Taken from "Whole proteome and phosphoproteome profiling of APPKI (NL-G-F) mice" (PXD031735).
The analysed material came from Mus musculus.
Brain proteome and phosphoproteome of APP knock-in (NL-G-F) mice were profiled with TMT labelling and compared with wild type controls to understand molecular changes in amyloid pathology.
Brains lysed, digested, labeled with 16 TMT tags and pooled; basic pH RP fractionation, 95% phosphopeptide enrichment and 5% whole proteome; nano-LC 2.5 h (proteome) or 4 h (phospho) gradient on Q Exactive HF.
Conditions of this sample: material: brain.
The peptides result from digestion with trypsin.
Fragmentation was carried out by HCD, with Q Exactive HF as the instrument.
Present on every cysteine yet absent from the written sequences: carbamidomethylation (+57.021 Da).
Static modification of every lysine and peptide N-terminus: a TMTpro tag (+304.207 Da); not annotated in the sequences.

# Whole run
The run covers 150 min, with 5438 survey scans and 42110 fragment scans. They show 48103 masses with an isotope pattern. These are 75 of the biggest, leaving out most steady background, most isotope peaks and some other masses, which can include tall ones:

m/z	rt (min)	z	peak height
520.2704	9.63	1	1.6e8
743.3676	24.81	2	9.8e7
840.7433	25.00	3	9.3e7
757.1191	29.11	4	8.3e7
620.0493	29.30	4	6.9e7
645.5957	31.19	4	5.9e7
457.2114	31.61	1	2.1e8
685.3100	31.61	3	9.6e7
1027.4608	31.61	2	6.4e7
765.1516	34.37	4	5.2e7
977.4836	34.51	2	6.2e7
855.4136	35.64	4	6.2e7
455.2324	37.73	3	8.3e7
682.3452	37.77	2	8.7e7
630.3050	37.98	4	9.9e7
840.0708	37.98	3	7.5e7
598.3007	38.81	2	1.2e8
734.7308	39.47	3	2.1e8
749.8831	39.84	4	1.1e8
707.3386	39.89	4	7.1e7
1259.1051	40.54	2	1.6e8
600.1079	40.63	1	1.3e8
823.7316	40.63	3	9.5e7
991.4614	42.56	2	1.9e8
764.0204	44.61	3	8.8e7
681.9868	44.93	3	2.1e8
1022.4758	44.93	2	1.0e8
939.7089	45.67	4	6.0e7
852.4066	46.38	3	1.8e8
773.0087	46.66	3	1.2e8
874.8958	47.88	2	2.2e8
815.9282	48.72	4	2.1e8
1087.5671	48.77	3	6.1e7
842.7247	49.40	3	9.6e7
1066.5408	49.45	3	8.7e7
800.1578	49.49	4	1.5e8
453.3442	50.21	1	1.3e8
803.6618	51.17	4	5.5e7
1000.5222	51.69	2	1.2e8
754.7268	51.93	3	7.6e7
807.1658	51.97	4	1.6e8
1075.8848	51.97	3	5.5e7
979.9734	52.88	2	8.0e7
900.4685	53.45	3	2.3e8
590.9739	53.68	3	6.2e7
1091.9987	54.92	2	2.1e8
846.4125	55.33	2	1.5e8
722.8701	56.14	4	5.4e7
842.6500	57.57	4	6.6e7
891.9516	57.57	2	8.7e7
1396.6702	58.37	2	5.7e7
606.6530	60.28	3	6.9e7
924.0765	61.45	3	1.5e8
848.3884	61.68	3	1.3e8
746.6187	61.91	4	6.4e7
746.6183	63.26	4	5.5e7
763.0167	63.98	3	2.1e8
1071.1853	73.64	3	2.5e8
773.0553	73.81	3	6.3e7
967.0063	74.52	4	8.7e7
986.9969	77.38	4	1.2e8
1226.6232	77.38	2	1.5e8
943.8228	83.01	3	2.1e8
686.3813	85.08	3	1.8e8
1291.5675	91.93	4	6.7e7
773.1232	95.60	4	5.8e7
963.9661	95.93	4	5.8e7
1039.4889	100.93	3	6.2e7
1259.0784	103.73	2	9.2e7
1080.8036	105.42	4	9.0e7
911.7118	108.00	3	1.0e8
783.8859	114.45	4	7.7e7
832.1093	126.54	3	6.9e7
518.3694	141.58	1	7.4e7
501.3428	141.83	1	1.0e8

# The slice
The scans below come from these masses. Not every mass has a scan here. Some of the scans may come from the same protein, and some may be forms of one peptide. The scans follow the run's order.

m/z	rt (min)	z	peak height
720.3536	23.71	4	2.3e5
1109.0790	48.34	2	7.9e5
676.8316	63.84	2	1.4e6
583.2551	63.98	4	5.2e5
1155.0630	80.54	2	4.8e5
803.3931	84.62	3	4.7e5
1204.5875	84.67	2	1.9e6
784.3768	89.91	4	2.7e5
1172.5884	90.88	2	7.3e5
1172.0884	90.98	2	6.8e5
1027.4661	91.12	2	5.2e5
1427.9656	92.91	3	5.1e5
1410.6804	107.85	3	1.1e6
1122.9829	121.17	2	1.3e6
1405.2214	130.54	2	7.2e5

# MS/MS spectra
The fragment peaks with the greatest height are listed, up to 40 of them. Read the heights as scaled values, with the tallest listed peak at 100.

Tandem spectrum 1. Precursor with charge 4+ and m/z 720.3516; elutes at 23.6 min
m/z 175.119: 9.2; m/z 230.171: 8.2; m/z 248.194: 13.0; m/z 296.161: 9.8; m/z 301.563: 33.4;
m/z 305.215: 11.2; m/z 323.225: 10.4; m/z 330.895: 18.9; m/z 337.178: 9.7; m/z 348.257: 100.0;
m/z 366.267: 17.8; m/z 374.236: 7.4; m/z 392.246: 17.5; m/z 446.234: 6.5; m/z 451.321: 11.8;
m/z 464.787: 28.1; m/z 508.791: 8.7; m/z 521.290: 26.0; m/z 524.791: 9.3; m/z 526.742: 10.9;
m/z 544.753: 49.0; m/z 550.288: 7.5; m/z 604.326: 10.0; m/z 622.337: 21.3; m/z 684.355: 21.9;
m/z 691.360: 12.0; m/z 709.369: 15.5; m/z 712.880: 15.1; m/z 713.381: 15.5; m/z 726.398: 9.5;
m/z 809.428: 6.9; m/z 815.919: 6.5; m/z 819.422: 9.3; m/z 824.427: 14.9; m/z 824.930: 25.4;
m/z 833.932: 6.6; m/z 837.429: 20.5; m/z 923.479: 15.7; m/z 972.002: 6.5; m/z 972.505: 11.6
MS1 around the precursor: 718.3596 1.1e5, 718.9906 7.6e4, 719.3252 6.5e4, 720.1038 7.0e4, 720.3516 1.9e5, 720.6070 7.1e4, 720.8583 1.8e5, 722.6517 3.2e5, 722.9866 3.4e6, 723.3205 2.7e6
What each peak is:
b2 521.290
y16-H3PO4++ isotope 824.930
b3 622.337
b5 837.429
b1 392.246
y18-H3PO4++ 923.479
y13++ isotope 713.381
b4 709.369
y13++ 712.880
y16-H3PO4++ 824.427
b4-H2O 691.360
y19-H3PO4++ isotope 972.505
intact tag 305.215
b3-H2O 604.326
PPT internal 296.161
b5-H2O 819.422
y1 175.119
y9++ 508.791
a5 809.428
y19-H3PO4++ 972.002
Best match: SETSQPPTPGS[+79.9663]PSHSPLHSGPRPR as its M+1 isotope
Chance of being right: 0.80

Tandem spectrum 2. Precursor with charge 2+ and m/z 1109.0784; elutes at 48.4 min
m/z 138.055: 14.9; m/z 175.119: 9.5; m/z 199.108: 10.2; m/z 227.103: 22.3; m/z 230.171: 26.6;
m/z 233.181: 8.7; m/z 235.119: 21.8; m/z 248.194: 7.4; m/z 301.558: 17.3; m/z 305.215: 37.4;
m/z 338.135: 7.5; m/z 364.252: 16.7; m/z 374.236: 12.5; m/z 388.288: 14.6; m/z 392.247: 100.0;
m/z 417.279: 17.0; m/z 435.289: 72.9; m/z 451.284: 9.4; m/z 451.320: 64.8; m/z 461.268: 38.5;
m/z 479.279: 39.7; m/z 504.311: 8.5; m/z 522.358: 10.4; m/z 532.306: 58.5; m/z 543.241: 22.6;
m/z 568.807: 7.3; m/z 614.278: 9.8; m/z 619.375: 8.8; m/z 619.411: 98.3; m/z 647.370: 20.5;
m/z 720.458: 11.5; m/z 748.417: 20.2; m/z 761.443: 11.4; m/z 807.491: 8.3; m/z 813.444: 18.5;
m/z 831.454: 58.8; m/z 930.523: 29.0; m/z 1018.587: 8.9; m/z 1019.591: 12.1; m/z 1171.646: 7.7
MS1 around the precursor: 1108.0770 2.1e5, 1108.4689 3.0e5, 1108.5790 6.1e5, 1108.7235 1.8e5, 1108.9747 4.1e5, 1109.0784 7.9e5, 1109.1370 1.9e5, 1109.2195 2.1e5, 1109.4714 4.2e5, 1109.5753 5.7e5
What each peak is:
b1 392.247
y3 619.411
y1 451.320
b3-H2O 532.306
b2 479.279
b2-H2O 461.268
intact tag 305.215
b4 647.370
a1 364.252
a2 451.284
a4 619.375
Best match: SSAPPRS[+79.9663]PT[+79.9663]PRAPK
Chance of being right: 0.45

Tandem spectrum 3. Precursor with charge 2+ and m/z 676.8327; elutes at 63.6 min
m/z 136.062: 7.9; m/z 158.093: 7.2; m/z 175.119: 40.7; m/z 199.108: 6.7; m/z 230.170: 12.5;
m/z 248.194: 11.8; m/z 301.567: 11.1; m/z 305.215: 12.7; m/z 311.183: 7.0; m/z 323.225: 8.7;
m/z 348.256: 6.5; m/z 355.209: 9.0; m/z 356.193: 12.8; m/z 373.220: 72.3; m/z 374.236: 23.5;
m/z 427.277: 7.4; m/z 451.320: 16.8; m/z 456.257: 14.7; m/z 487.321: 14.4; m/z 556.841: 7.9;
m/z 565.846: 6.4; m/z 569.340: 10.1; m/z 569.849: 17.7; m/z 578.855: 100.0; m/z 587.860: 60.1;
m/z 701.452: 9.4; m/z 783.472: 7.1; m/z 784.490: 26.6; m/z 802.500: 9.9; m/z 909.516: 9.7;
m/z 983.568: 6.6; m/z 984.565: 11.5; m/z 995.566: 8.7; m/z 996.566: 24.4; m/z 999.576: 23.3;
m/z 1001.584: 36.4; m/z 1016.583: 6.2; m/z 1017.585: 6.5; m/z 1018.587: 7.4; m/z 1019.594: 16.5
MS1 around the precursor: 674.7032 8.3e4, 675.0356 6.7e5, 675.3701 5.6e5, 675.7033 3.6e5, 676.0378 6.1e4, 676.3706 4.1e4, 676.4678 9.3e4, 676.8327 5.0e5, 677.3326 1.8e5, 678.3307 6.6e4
What each peak is:
y3 373.220
y1 175.119
y4-H3PO4 456.257
b2-H3PO4 487.321
y3-NH3 356.193
intact tag 305.215
y5-H3PO4 569.340
b4-H3PO4 701.452
y3-H2O 355.209
y1-NH3 158.093
y7-H3PO4 783.472
Best match: S[+79.9663]LTLT[+79.9663]PTR
Chance of being right: 0.95

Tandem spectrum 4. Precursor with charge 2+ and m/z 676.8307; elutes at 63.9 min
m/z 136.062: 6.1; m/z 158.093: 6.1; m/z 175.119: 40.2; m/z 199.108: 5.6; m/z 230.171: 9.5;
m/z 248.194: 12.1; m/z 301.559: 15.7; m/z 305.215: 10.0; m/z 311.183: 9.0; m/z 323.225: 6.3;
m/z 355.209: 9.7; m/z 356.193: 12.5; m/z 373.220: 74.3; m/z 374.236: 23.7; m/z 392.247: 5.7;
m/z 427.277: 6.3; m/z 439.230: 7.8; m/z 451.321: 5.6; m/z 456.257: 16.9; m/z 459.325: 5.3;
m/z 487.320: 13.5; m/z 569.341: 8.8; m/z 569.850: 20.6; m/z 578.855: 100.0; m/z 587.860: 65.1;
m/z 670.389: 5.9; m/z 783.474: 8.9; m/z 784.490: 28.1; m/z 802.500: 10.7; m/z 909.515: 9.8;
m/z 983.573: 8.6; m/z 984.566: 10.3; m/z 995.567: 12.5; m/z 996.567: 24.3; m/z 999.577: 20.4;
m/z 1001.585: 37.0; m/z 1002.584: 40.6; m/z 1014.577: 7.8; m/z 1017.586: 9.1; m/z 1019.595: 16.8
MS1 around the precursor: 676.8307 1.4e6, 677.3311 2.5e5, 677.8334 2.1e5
What each peak is:
y3 373.220
y1 175.119
y4-H3PO4 456.257
b2-H3PO4 487.320
y3-NH3 356.193
intact tag 305.215
y3-H2O 355.209
y7-H3PO4 783.474
y5-H3PO4 569.341
y1-NH3 158.093
y6-H3PO4 670.389
y7-H3PO4++ 392.247
Best match: S[+79.9663]LTLT[+79.9663]PTR
Chance of being right: 0.95

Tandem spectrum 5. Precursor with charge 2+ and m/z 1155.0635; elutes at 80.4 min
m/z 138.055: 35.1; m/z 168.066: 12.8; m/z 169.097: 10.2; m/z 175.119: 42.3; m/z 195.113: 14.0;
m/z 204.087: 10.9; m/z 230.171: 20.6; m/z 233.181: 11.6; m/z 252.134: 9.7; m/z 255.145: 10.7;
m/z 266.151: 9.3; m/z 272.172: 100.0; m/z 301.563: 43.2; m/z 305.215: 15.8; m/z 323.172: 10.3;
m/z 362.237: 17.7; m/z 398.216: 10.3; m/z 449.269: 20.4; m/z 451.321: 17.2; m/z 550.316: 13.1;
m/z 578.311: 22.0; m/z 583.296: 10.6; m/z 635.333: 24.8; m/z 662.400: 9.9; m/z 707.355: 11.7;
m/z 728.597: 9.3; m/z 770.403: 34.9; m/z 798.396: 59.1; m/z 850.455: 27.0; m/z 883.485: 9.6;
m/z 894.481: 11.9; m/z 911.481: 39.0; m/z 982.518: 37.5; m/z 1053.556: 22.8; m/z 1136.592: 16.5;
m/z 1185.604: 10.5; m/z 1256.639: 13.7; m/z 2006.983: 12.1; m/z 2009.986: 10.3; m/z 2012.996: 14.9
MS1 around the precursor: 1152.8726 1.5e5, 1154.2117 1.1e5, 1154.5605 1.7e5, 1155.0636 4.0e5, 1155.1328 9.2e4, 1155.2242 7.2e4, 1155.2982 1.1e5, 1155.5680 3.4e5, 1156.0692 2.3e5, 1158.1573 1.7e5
What each peak is:
y2 272.172
b5 798.396
y1 175.119
b6 911.481
b7 982.518
a5 770.403
b4 635.333
b8 1053.556
b3 578.311
b2 449.269
b1 362.237
b9-H2O 1136.592
intact tag 305.215
a3 550.316
y9-H3PO4 894.481
y2-NH3 255.145
PA internal 169.097
a6 883.485
Best match: GSEGYLAATYPAVGQTS[+79.9663]PR
Chance of being right: 0.90
Other possibilities: GSEGYLAATYPAVGQT[+79.9663]SPR (0.05)
Localization is not certain.

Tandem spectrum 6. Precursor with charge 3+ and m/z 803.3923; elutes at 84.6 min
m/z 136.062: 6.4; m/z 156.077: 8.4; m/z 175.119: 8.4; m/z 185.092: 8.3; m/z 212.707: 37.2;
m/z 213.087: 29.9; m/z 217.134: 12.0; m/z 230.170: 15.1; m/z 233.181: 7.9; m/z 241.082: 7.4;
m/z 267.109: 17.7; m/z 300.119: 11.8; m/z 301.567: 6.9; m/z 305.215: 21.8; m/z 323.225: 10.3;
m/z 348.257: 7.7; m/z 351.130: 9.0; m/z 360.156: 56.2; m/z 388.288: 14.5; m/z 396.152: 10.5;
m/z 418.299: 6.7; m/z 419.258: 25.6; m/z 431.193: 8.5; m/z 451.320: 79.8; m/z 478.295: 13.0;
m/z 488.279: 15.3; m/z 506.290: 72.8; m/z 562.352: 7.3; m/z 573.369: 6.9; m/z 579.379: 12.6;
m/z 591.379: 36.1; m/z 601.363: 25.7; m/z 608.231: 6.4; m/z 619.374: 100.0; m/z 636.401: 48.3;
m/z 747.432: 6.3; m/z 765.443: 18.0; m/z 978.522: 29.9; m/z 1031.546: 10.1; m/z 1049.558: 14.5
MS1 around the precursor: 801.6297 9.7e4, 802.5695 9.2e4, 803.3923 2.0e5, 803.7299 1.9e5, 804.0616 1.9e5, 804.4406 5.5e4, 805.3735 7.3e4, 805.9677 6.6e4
What each peak is:
b3 619.374
y1 451.320
b2 506.290
PFD internal 360.156
y3 636.401
a3 591.379
b6 978.522
PD internal 213.087
b3-H2O 601.363
b1 419.258
intact tag 305.215
y4 765.443
b2-H2O 488.279
b7 1049.558
a2 478.295
y2 579.379
b7-H2O 1031.546
PFDA internal 431.193
PD-CO internal 185.092
y2-NH3 562.352
y4-H2O 747.432
Best match: NSLPFDAPDS[+79.9663]SQEGQK
Chance of being right: 0.55
Other possibilities: NSLPFDAPDSS[+79.9663]QEGQK (0.45)
Localization is not certain.

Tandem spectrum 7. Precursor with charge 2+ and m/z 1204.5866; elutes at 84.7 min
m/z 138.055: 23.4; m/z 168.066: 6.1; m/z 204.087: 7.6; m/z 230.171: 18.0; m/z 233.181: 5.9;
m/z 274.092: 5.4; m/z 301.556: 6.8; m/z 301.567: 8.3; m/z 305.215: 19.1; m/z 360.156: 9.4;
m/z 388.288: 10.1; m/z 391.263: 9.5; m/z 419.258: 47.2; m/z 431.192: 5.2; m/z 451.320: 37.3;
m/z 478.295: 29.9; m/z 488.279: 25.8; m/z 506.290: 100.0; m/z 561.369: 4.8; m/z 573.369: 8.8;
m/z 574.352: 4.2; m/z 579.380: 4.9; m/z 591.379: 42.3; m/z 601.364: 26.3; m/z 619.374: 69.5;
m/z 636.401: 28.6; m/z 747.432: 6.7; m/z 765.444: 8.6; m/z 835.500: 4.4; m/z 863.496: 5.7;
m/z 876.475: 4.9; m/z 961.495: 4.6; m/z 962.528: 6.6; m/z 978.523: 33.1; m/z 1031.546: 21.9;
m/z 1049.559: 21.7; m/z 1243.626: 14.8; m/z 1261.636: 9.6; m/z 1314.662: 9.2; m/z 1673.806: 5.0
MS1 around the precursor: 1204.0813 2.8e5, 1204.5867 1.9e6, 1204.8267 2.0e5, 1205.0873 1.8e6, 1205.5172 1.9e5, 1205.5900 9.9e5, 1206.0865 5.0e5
What each peak is:
b2 506.290
b3 619.374
b1 419.258
a3 591.379
y1 451.320
b6 978.523
a2 478.295
y3 636.401
b3-H2O 601.364
b2-H2O 488.279
b7-H2O 1031.546
b7 1049.559
intact tag 305.215
b9-H2O 1243.626
b9 1261.636
a1 391.263
PFD internal 360.156
y4 765.444
y4-H2O 747.432
y6-H3PO4 962.528
b5 863.496
PFDA internal 431.192
y5-NH3 876.475
y2 579.380
y2-H2O 561.369
b6-NH3 961.495
a5 835.500
Best match: NSLPFDAPDSS[+79.9663]QEGQK
Chance of being right: 0.85
Other possibilities: NSLPFDAPDS[+79.9663]SQEGQK (0.10)
Localization is not certain.

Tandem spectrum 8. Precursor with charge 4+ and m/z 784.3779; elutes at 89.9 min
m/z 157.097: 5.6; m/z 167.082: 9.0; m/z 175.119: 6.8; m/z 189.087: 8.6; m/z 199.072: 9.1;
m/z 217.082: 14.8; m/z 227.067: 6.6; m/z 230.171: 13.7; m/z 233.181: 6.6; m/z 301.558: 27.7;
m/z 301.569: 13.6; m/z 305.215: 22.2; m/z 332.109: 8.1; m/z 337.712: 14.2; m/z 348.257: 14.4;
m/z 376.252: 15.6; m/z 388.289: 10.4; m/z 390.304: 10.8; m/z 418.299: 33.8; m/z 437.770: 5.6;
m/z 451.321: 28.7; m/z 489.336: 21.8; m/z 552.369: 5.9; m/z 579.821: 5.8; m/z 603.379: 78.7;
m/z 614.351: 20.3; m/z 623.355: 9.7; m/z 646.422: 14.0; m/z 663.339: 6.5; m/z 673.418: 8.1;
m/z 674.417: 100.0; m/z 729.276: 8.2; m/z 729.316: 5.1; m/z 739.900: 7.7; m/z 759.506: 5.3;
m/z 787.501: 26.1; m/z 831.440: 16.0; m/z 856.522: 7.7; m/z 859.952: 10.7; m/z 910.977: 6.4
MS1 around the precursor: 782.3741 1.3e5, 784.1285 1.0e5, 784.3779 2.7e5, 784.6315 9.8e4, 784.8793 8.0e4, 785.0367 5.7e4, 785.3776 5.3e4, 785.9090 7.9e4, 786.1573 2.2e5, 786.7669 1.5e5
What each peak is:
b4 674.417
b3 603.379
b1 418.299
y1 451.321
b5 787.501
intact tag 305.215
b2 489.336
SE internal 217.082
a4 646.422
a1 390.304
y8-H3PO4++ 623.355
SE-H2O internal 199.072
SE-CO internal 189.087
SED internal 332.109
b6-H2O 856.522
y8-H2O++ 663.339
y2 552.369
a5 759.506
Best match: LANALSEDTGPSSY[+79.9663]PS[+79.9663]HRSFTK as its M+1 isotope
Chance of being right: 0.10
Other possibilities: LANALSEDTGPSSY[+79.9663]PSHRS[+79.9663]FTK as its M+1 isotope (0.10); LANALSEDTGPSSYPS[+79.9663]HRS[+79.9663]FTK as its M+1 isotope (0.10); LANALSEDTGPSS[+79.9663]YPSHRS[+79.9663]FTK as its M+1 isotope (0.10)
Localization is not certain.

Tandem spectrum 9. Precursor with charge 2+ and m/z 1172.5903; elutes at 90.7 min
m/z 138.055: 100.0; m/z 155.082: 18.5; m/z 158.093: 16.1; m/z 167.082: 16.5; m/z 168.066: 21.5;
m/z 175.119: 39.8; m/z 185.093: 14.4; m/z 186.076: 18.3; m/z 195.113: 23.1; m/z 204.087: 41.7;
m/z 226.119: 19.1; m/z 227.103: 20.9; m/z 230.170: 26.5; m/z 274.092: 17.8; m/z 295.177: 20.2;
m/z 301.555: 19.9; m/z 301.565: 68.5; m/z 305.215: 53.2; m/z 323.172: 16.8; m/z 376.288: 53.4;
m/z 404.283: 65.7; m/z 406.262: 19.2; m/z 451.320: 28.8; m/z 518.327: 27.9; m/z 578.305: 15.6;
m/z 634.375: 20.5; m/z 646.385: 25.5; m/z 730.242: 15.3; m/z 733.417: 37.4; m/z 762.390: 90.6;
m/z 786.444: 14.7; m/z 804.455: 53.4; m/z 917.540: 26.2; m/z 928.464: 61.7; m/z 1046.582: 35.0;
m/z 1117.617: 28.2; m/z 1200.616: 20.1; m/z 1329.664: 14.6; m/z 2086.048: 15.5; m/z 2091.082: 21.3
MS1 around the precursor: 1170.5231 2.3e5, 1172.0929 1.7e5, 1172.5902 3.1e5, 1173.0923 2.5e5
What each peak is:
y6 762.390
b1 404.283
y8-H3PO4 928.464
a1 376.288
b5 804.455
intact tag 305.215
y1 175.119
b4 733.417
b7 1046.582
b8 1117.617
b2 518.327
b6 917.540
b3 646.385
PS-H2O internal 167.082
y1-NH3 158.093
y4 578.305
b5-H2O 786.444
PS internal 185.093
Best match: VNQSALEAVTPS[+79.9663]PSFQQR as its M+1 isotope
Chance of being right: 0.95

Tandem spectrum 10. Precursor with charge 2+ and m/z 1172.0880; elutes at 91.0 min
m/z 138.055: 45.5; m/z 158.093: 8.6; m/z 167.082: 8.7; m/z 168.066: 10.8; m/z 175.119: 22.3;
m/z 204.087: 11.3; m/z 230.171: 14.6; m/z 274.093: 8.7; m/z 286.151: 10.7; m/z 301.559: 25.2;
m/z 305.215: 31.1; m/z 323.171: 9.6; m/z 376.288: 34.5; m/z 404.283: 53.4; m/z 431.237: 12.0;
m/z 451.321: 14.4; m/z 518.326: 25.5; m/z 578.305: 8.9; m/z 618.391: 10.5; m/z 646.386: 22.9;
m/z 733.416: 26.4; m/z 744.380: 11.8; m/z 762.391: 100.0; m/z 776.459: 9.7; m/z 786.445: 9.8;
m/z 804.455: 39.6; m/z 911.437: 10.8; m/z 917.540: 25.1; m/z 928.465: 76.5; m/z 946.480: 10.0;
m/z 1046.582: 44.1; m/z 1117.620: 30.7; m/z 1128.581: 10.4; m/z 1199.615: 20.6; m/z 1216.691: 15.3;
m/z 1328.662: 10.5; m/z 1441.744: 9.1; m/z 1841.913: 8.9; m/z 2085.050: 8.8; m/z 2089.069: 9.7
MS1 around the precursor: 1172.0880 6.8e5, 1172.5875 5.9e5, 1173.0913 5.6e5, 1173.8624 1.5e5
What each peak is:
y6 762.391
y8-H3PO4 928.465
b1 404.283
b7 1046.582
b5 804.455
a1 376.288
intact tag 305.215
b8 1117.620
b4 733.416
b2 518.326
b6 917.540
b3 646.386
y1 175.119
y11-H3PO4 1199.615
b9 1216.691
y3 431.237
y6-H2O 744.380
y2-NH3 286.151
y12-H3PO4 1328.662
a3 618.391
y10-H3PO4 1128.581
b5-H2O 786.445
a5 776.459
y13-H3PO4 1441.744
y4 578.305
y17-H3PO4 1841.913
y1-NH3 158.093
Best match: VNQSALEAVTPS[+79.9663]PSFQQR
Chance of being right: 0.90
Other possibilities: VNQSALEAVT[+79.9663]PSPSFQQR (0.10)
Localization is not certain.

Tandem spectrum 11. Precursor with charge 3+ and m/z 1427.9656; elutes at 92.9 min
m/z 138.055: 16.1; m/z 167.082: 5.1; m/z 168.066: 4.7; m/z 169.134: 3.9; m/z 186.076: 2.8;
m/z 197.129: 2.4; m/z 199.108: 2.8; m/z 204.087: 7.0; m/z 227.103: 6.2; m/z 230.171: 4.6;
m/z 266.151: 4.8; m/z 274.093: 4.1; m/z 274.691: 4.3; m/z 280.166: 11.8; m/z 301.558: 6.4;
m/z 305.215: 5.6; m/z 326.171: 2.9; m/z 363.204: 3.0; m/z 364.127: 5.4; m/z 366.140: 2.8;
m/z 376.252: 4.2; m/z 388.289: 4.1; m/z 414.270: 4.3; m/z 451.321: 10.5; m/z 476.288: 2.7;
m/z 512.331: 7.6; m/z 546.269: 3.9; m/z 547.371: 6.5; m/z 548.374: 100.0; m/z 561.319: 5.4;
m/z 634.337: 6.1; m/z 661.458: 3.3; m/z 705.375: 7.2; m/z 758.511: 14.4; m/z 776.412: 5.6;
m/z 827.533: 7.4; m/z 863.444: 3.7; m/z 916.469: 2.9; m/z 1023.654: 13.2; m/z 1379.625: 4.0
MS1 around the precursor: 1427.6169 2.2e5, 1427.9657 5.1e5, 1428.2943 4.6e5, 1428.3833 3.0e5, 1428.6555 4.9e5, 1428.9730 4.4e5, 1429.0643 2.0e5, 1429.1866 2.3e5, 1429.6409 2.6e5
What each peak is:
y2 548.374
y4 758.511
y7-H3PO4 1023.654
y1 451.321
y7-H3PO4++ 512.331
y5-H3PO4 827.533
b4 705.375
EP internal 227.103
b3 634.337
b5 776.412
intact tag 305.215
y7++ 561.319
PVS[+79.9663] internal 364.127
y2++ 274.691
y5-H3PO4++ 414.270
b1 376.252
b12 1379.625
PV-CO internal 169.134
b6 863.444
y3 661.458
b7-H2O 916.469
PEV internal 326.171
EP-CO internal 199.108
PV internal 197.129
Best match: AEEAASASADGDPSGEEEEPEVTSS[+79.9663]DTGAPVS[+79.9663]PLPK
Chance of being right: 0.20
Other possibilities: AEEAASASADGDPSGEEEEPEVTS[+79.9663]SDTGAPVS[+79.9663]PLPK (0.20); AEEAASASADGDPS[+79.9663]GEEEEPEVTSSDTGAPVS[+79.9663]PLPK (0.20); AEEAASASADGDPSGEEEEPEVTSSDT[+79.9663]GAPVS[+79.9663]PLPK (0.15)
Localization is not certain.

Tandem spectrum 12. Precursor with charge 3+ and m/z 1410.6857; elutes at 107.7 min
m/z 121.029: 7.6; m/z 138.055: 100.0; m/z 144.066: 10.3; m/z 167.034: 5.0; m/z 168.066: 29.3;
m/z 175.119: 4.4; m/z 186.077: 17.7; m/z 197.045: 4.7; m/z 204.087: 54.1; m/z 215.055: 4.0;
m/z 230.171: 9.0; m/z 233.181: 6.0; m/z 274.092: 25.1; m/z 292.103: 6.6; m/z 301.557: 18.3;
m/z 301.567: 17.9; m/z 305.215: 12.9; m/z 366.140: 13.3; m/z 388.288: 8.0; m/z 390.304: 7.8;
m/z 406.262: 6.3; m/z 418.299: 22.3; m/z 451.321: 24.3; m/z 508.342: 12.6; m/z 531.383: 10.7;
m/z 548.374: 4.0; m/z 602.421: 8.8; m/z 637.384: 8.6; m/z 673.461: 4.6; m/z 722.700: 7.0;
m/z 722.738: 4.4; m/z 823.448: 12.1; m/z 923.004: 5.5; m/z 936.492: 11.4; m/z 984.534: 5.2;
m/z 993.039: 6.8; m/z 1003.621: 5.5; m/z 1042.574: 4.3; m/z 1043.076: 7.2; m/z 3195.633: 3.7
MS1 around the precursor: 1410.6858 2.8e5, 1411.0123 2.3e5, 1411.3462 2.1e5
What each peak is:
y1 451.321
b1 418.299
intact tag 305.215
y2 508.342
y5 823.448
b16++ 936.492
b2 531.383
b3 602.421
y3 637.384
a1 390.304
b18++ isotope 1043.076
b17++ 993.039
b7 1003.621
b17-NH3++ 984.534
b4 673.461
b18++ 1042.574
Best match: LIAASSRPNQAGSEGQLVLSSSQS[+79.9663]EES[+79.9663]DLGEEGK as its M+1 isotope
Chance of being right: 0.15
Other possibilities: LIAASSRPNQAGSEGQLVLSSS[+79.9663]QSEES[+79.9663]DLGEEGK as its M+1 isotope (0.10); LIAASSRPNQAGSEGQLVLSS[+79.9663]SQSEES[+79.9663]DLGEEGK as its M+1 isotope (0.10); LIAASSRPNQAGSEGQLVLS[+79.9663]SSQSEES[+79.9663]DLGEEGK as its M+1 isotope (0.10)
Localization is not certain.

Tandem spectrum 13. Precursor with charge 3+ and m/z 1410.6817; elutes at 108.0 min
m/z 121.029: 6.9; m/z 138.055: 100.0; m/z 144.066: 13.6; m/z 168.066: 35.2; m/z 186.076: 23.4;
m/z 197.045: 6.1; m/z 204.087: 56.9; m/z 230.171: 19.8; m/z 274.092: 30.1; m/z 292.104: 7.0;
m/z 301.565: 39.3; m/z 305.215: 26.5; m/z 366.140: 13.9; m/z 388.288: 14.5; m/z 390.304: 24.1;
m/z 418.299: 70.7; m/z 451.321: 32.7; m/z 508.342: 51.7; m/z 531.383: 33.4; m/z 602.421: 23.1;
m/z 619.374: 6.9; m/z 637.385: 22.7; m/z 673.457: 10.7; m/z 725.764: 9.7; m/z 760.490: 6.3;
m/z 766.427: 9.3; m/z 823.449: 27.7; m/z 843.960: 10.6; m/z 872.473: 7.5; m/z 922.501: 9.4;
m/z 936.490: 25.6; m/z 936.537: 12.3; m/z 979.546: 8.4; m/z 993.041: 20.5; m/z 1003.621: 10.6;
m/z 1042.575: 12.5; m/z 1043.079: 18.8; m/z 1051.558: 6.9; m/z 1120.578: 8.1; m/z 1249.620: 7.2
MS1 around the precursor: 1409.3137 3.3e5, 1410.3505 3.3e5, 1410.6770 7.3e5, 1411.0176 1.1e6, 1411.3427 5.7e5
What each peak is:
b1 418.299
y2 508.342
b2 531.383
y1 451.321
y5 823.449
intact tag 305.215
a1 390.304
b3 602.421
y3 637.385
b17++ 993.041
b18++ isotope 1043.079
b18++ 1042.575
y6 936.537
b4 673.457
b14++ 843.960
b7 1003.621
y4 766.427
y8-H3PO4 1120.578
b15++ 872.473
y9-H3PO4 1249.620
y3-H2O 619.374
y7 1051.558
b5 760.490
Best match: LIAASSRPNQAGSEGQLVLSSS[+79.9663]QSEES[+79.9663]DLGEEGK as its M+1 isotope
Chance of being right: 0.20
Other possibilities: LIAASSRPNQAGSEGQLVLSS[+79.9663]SQSEES[+79.9663]DLGEEGK as its M+1 isotope (0.20); LIAASSRPNQAGSEGQLVLSSSQS[+79.9663]EES[+79.9663]DLGEEGK as its M+1 isotope (0.20); LIAASSRPNQAGSEGQLVLS[+79.9663]SSQSEES[+79.9663]DLGEEGK as its M+1 isotope (0.20)
Localization is not certain.

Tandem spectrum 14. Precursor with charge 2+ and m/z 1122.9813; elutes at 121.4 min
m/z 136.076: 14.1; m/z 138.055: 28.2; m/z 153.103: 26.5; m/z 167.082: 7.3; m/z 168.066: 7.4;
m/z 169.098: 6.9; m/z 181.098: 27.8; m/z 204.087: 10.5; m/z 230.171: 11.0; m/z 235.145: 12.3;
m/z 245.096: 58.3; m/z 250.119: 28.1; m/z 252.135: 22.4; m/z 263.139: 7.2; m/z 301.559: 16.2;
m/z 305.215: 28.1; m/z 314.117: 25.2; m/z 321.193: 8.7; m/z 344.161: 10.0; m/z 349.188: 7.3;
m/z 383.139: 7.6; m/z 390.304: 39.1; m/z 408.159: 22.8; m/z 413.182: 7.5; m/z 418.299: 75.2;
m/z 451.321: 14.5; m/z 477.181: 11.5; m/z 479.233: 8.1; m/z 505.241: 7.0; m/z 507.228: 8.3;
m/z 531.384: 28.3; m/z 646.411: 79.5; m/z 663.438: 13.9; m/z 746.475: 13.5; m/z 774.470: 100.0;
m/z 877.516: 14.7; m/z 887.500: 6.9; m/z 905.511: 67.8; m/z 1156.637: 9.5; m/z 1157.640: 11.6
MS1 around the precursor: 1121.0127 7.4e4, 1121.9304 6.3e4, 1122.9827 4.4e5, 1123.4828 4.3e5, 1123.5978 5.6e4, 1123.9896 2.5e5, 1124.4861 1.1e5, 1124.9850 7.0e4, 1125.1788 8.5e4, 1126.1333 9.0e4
What each peak is:
b4 774.470
b3 646.411
b1 418.299
b5 905.511
PM[+15.9949] internal 245.096
a1 390.304
b2 531.384
intact tag 305.215
PM[+15.9949]Y internal 408.159
a5 877.516
Y immonium 136.076
a4 746.475
YV-CO internal 235.145
b8-H3PO4 isotope 1157.640
b8-H3PO4 1156.637
PM[+15.9949]YV internal 507.228
YV internal 263.139
PA internal 169.098
b5-H2O 887.500
Best match: ILDQMPAT[+79.9663]PSS[+79.9663]PM[+15.9949]YVD
Chance of being right: 0.75
Other possibilities: ILDQMPATPS[+79.9663]S[+79.9663]PM[+15.9949]YVD (0.05)
Localization is not certain.

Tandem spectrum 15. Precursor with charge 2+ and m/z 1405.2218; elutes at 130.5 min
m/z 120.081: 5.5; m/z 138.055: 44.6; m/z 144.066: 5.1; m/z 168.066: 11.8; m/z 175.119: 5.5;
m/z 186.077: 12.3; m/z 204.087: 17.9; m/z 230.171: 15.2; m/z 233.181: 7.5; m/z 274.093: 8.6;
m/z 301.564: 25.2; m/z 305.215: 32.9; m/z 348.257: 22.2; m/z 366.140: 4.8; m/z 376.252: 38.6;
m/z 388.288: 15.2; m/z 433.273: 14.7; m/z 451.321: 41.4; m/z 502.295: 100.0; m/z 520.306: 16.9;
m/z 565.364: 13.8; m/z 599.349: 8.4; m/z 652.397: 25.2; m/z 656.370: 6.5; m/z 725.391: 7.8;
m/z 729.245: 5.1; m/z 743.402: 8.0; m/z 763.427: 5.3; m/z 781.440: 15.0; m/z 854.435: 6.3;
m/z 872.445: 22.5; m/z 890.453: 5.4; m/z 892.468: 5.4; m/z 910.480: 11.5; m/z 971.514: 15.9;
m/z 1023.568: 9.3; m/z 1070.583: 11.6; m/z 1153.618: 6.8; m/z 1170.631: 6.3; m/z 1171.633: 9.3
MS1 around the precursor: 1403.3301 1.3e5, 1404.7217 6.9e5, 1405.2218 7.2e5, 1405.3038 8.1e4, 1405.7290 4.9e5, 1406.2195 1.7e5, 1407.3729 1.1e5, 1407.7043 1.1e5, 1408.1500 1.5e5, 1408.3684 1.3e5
What each peak is:
b3-H3PO4 502.295
y1 451.321
b1 376.252
intact tag 305.215
y3 652.397
b7-H3PO4 872.445
a1 348.257
b8-H3PO4 971.514
y4 781.440
b2 433.273
y2 565.364
b9-H3PO4 1070.583
y5 910.480
y6 1023.568
b10-H3PO4 1171.633
b4-H3PO4 599.349
b6-H3PO4 743.402
y7-NH3 1153.618
b5-H3PO4 656.370
y7 1170.631
F immonium 120.081
y5-H2O 892.468
y4-H2O 763.427
Best match: AGS[+79.9663]PGSEVVTLQQFLEESNK as its M+1 isotope
Chance of being right: 0.80
Other possibilities: AGSPGS[+79.9663]EVVTLQQFLEESNK as its M+1 isotope (0.15)
Localization is not certain.

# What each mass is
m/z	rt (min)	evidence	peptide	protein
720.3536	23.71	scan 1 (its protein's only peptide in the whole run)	SETSQPPTPGS[+79.9663]PSHSPLHSGPRPR as its M+1 isotope (uncertain)	Ttbk1, if the peptide is right (rests on one peptide)
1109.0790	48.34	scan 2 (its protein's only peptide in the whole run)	SSAPPRS[+79.9663]PT[+79.9663]PRAPK (only a guess)	Parvb, if the peptide is right (rests on one peptide)
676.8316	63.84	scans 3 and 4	S[+79.9663]LTLT[+79.9663]PTR	Ccdc88a
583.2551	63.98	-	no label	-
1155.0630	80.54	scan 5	GSEGYLAATYPAVGQTS[+79.9663]PR (site uncertain)	Nf1
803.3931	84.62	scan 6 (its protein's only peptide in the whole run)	NSLPFDAPDS[+79.9663]SQEGQK (site uncertain)	Hycc2 (or a close relative) (rests on one peptide)
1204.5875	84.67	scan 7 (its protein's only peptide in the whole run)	NSLPFDAPDSS[+79.9663]QEGQK (site uncertain)	Hycc2 (or a close relative) (rests on one peptide)
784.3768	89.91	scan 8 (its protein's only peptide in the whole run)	LANALSEDTGPSSY[+79.9663]PS[+79.9663]HRSFTK as its M+1 isotope (only a guess)	Cmklr1, if the peptide is right (rests on one peptide)
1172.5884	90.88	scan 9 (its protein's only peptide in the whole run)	VNQSALEAVTPS[+79.9663]PSFQQR as its M+1 isotope	Appl1 (rests on one peptide)
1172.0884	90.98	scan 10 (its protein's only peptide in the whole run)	VNQSALEAVTPS[+79.9663]PSFQQR (site uncertain)	Appl1 (rests on one peptide)
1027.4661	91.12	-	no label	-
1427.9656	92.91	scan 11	AEEAASASADGDPSGEEEEPEVTSS[+79.9663]DTGAPVS[+79.9663]PLPK (only a guess)	Dmwd, if the peptide is right
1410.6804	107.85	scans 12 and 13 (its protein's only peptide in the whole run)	LIAASSRPNQAGSEGQLVLSSS[+79.9663]QSEES[+79.9663]DLGEEGK as its M+1 isotope (site uncertain)	Appl1 (rests on one peptide)
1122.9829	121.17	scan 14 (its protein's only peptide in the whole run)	ILDQMPAT[+79.9663]PSS[+79.9663]PM[+15.9949]YVD (site uncertain)	Map2k4 (rests on one peptide)
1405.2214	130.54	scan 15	AGS[+79.9663]PGSEVVTLQQFLEESNK as its M+1 isotope (site uncertain)	Ccdc88a

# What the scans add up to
- Scans 3, 4 and 15: 2 peptides of Girdin (Ccdc88a, Q5SNZ0). These scans cover residues 1417-1424 and 1675-1694 of its 1873 residues.
- Scans 9, 10 and 13: 2 peptides of DCC-interacting protein 13-alpha (Appl1, Q8K3H0). These scans cover residues 390-407 and 668-701 of its 707 residues. Scan 12 may belong here too.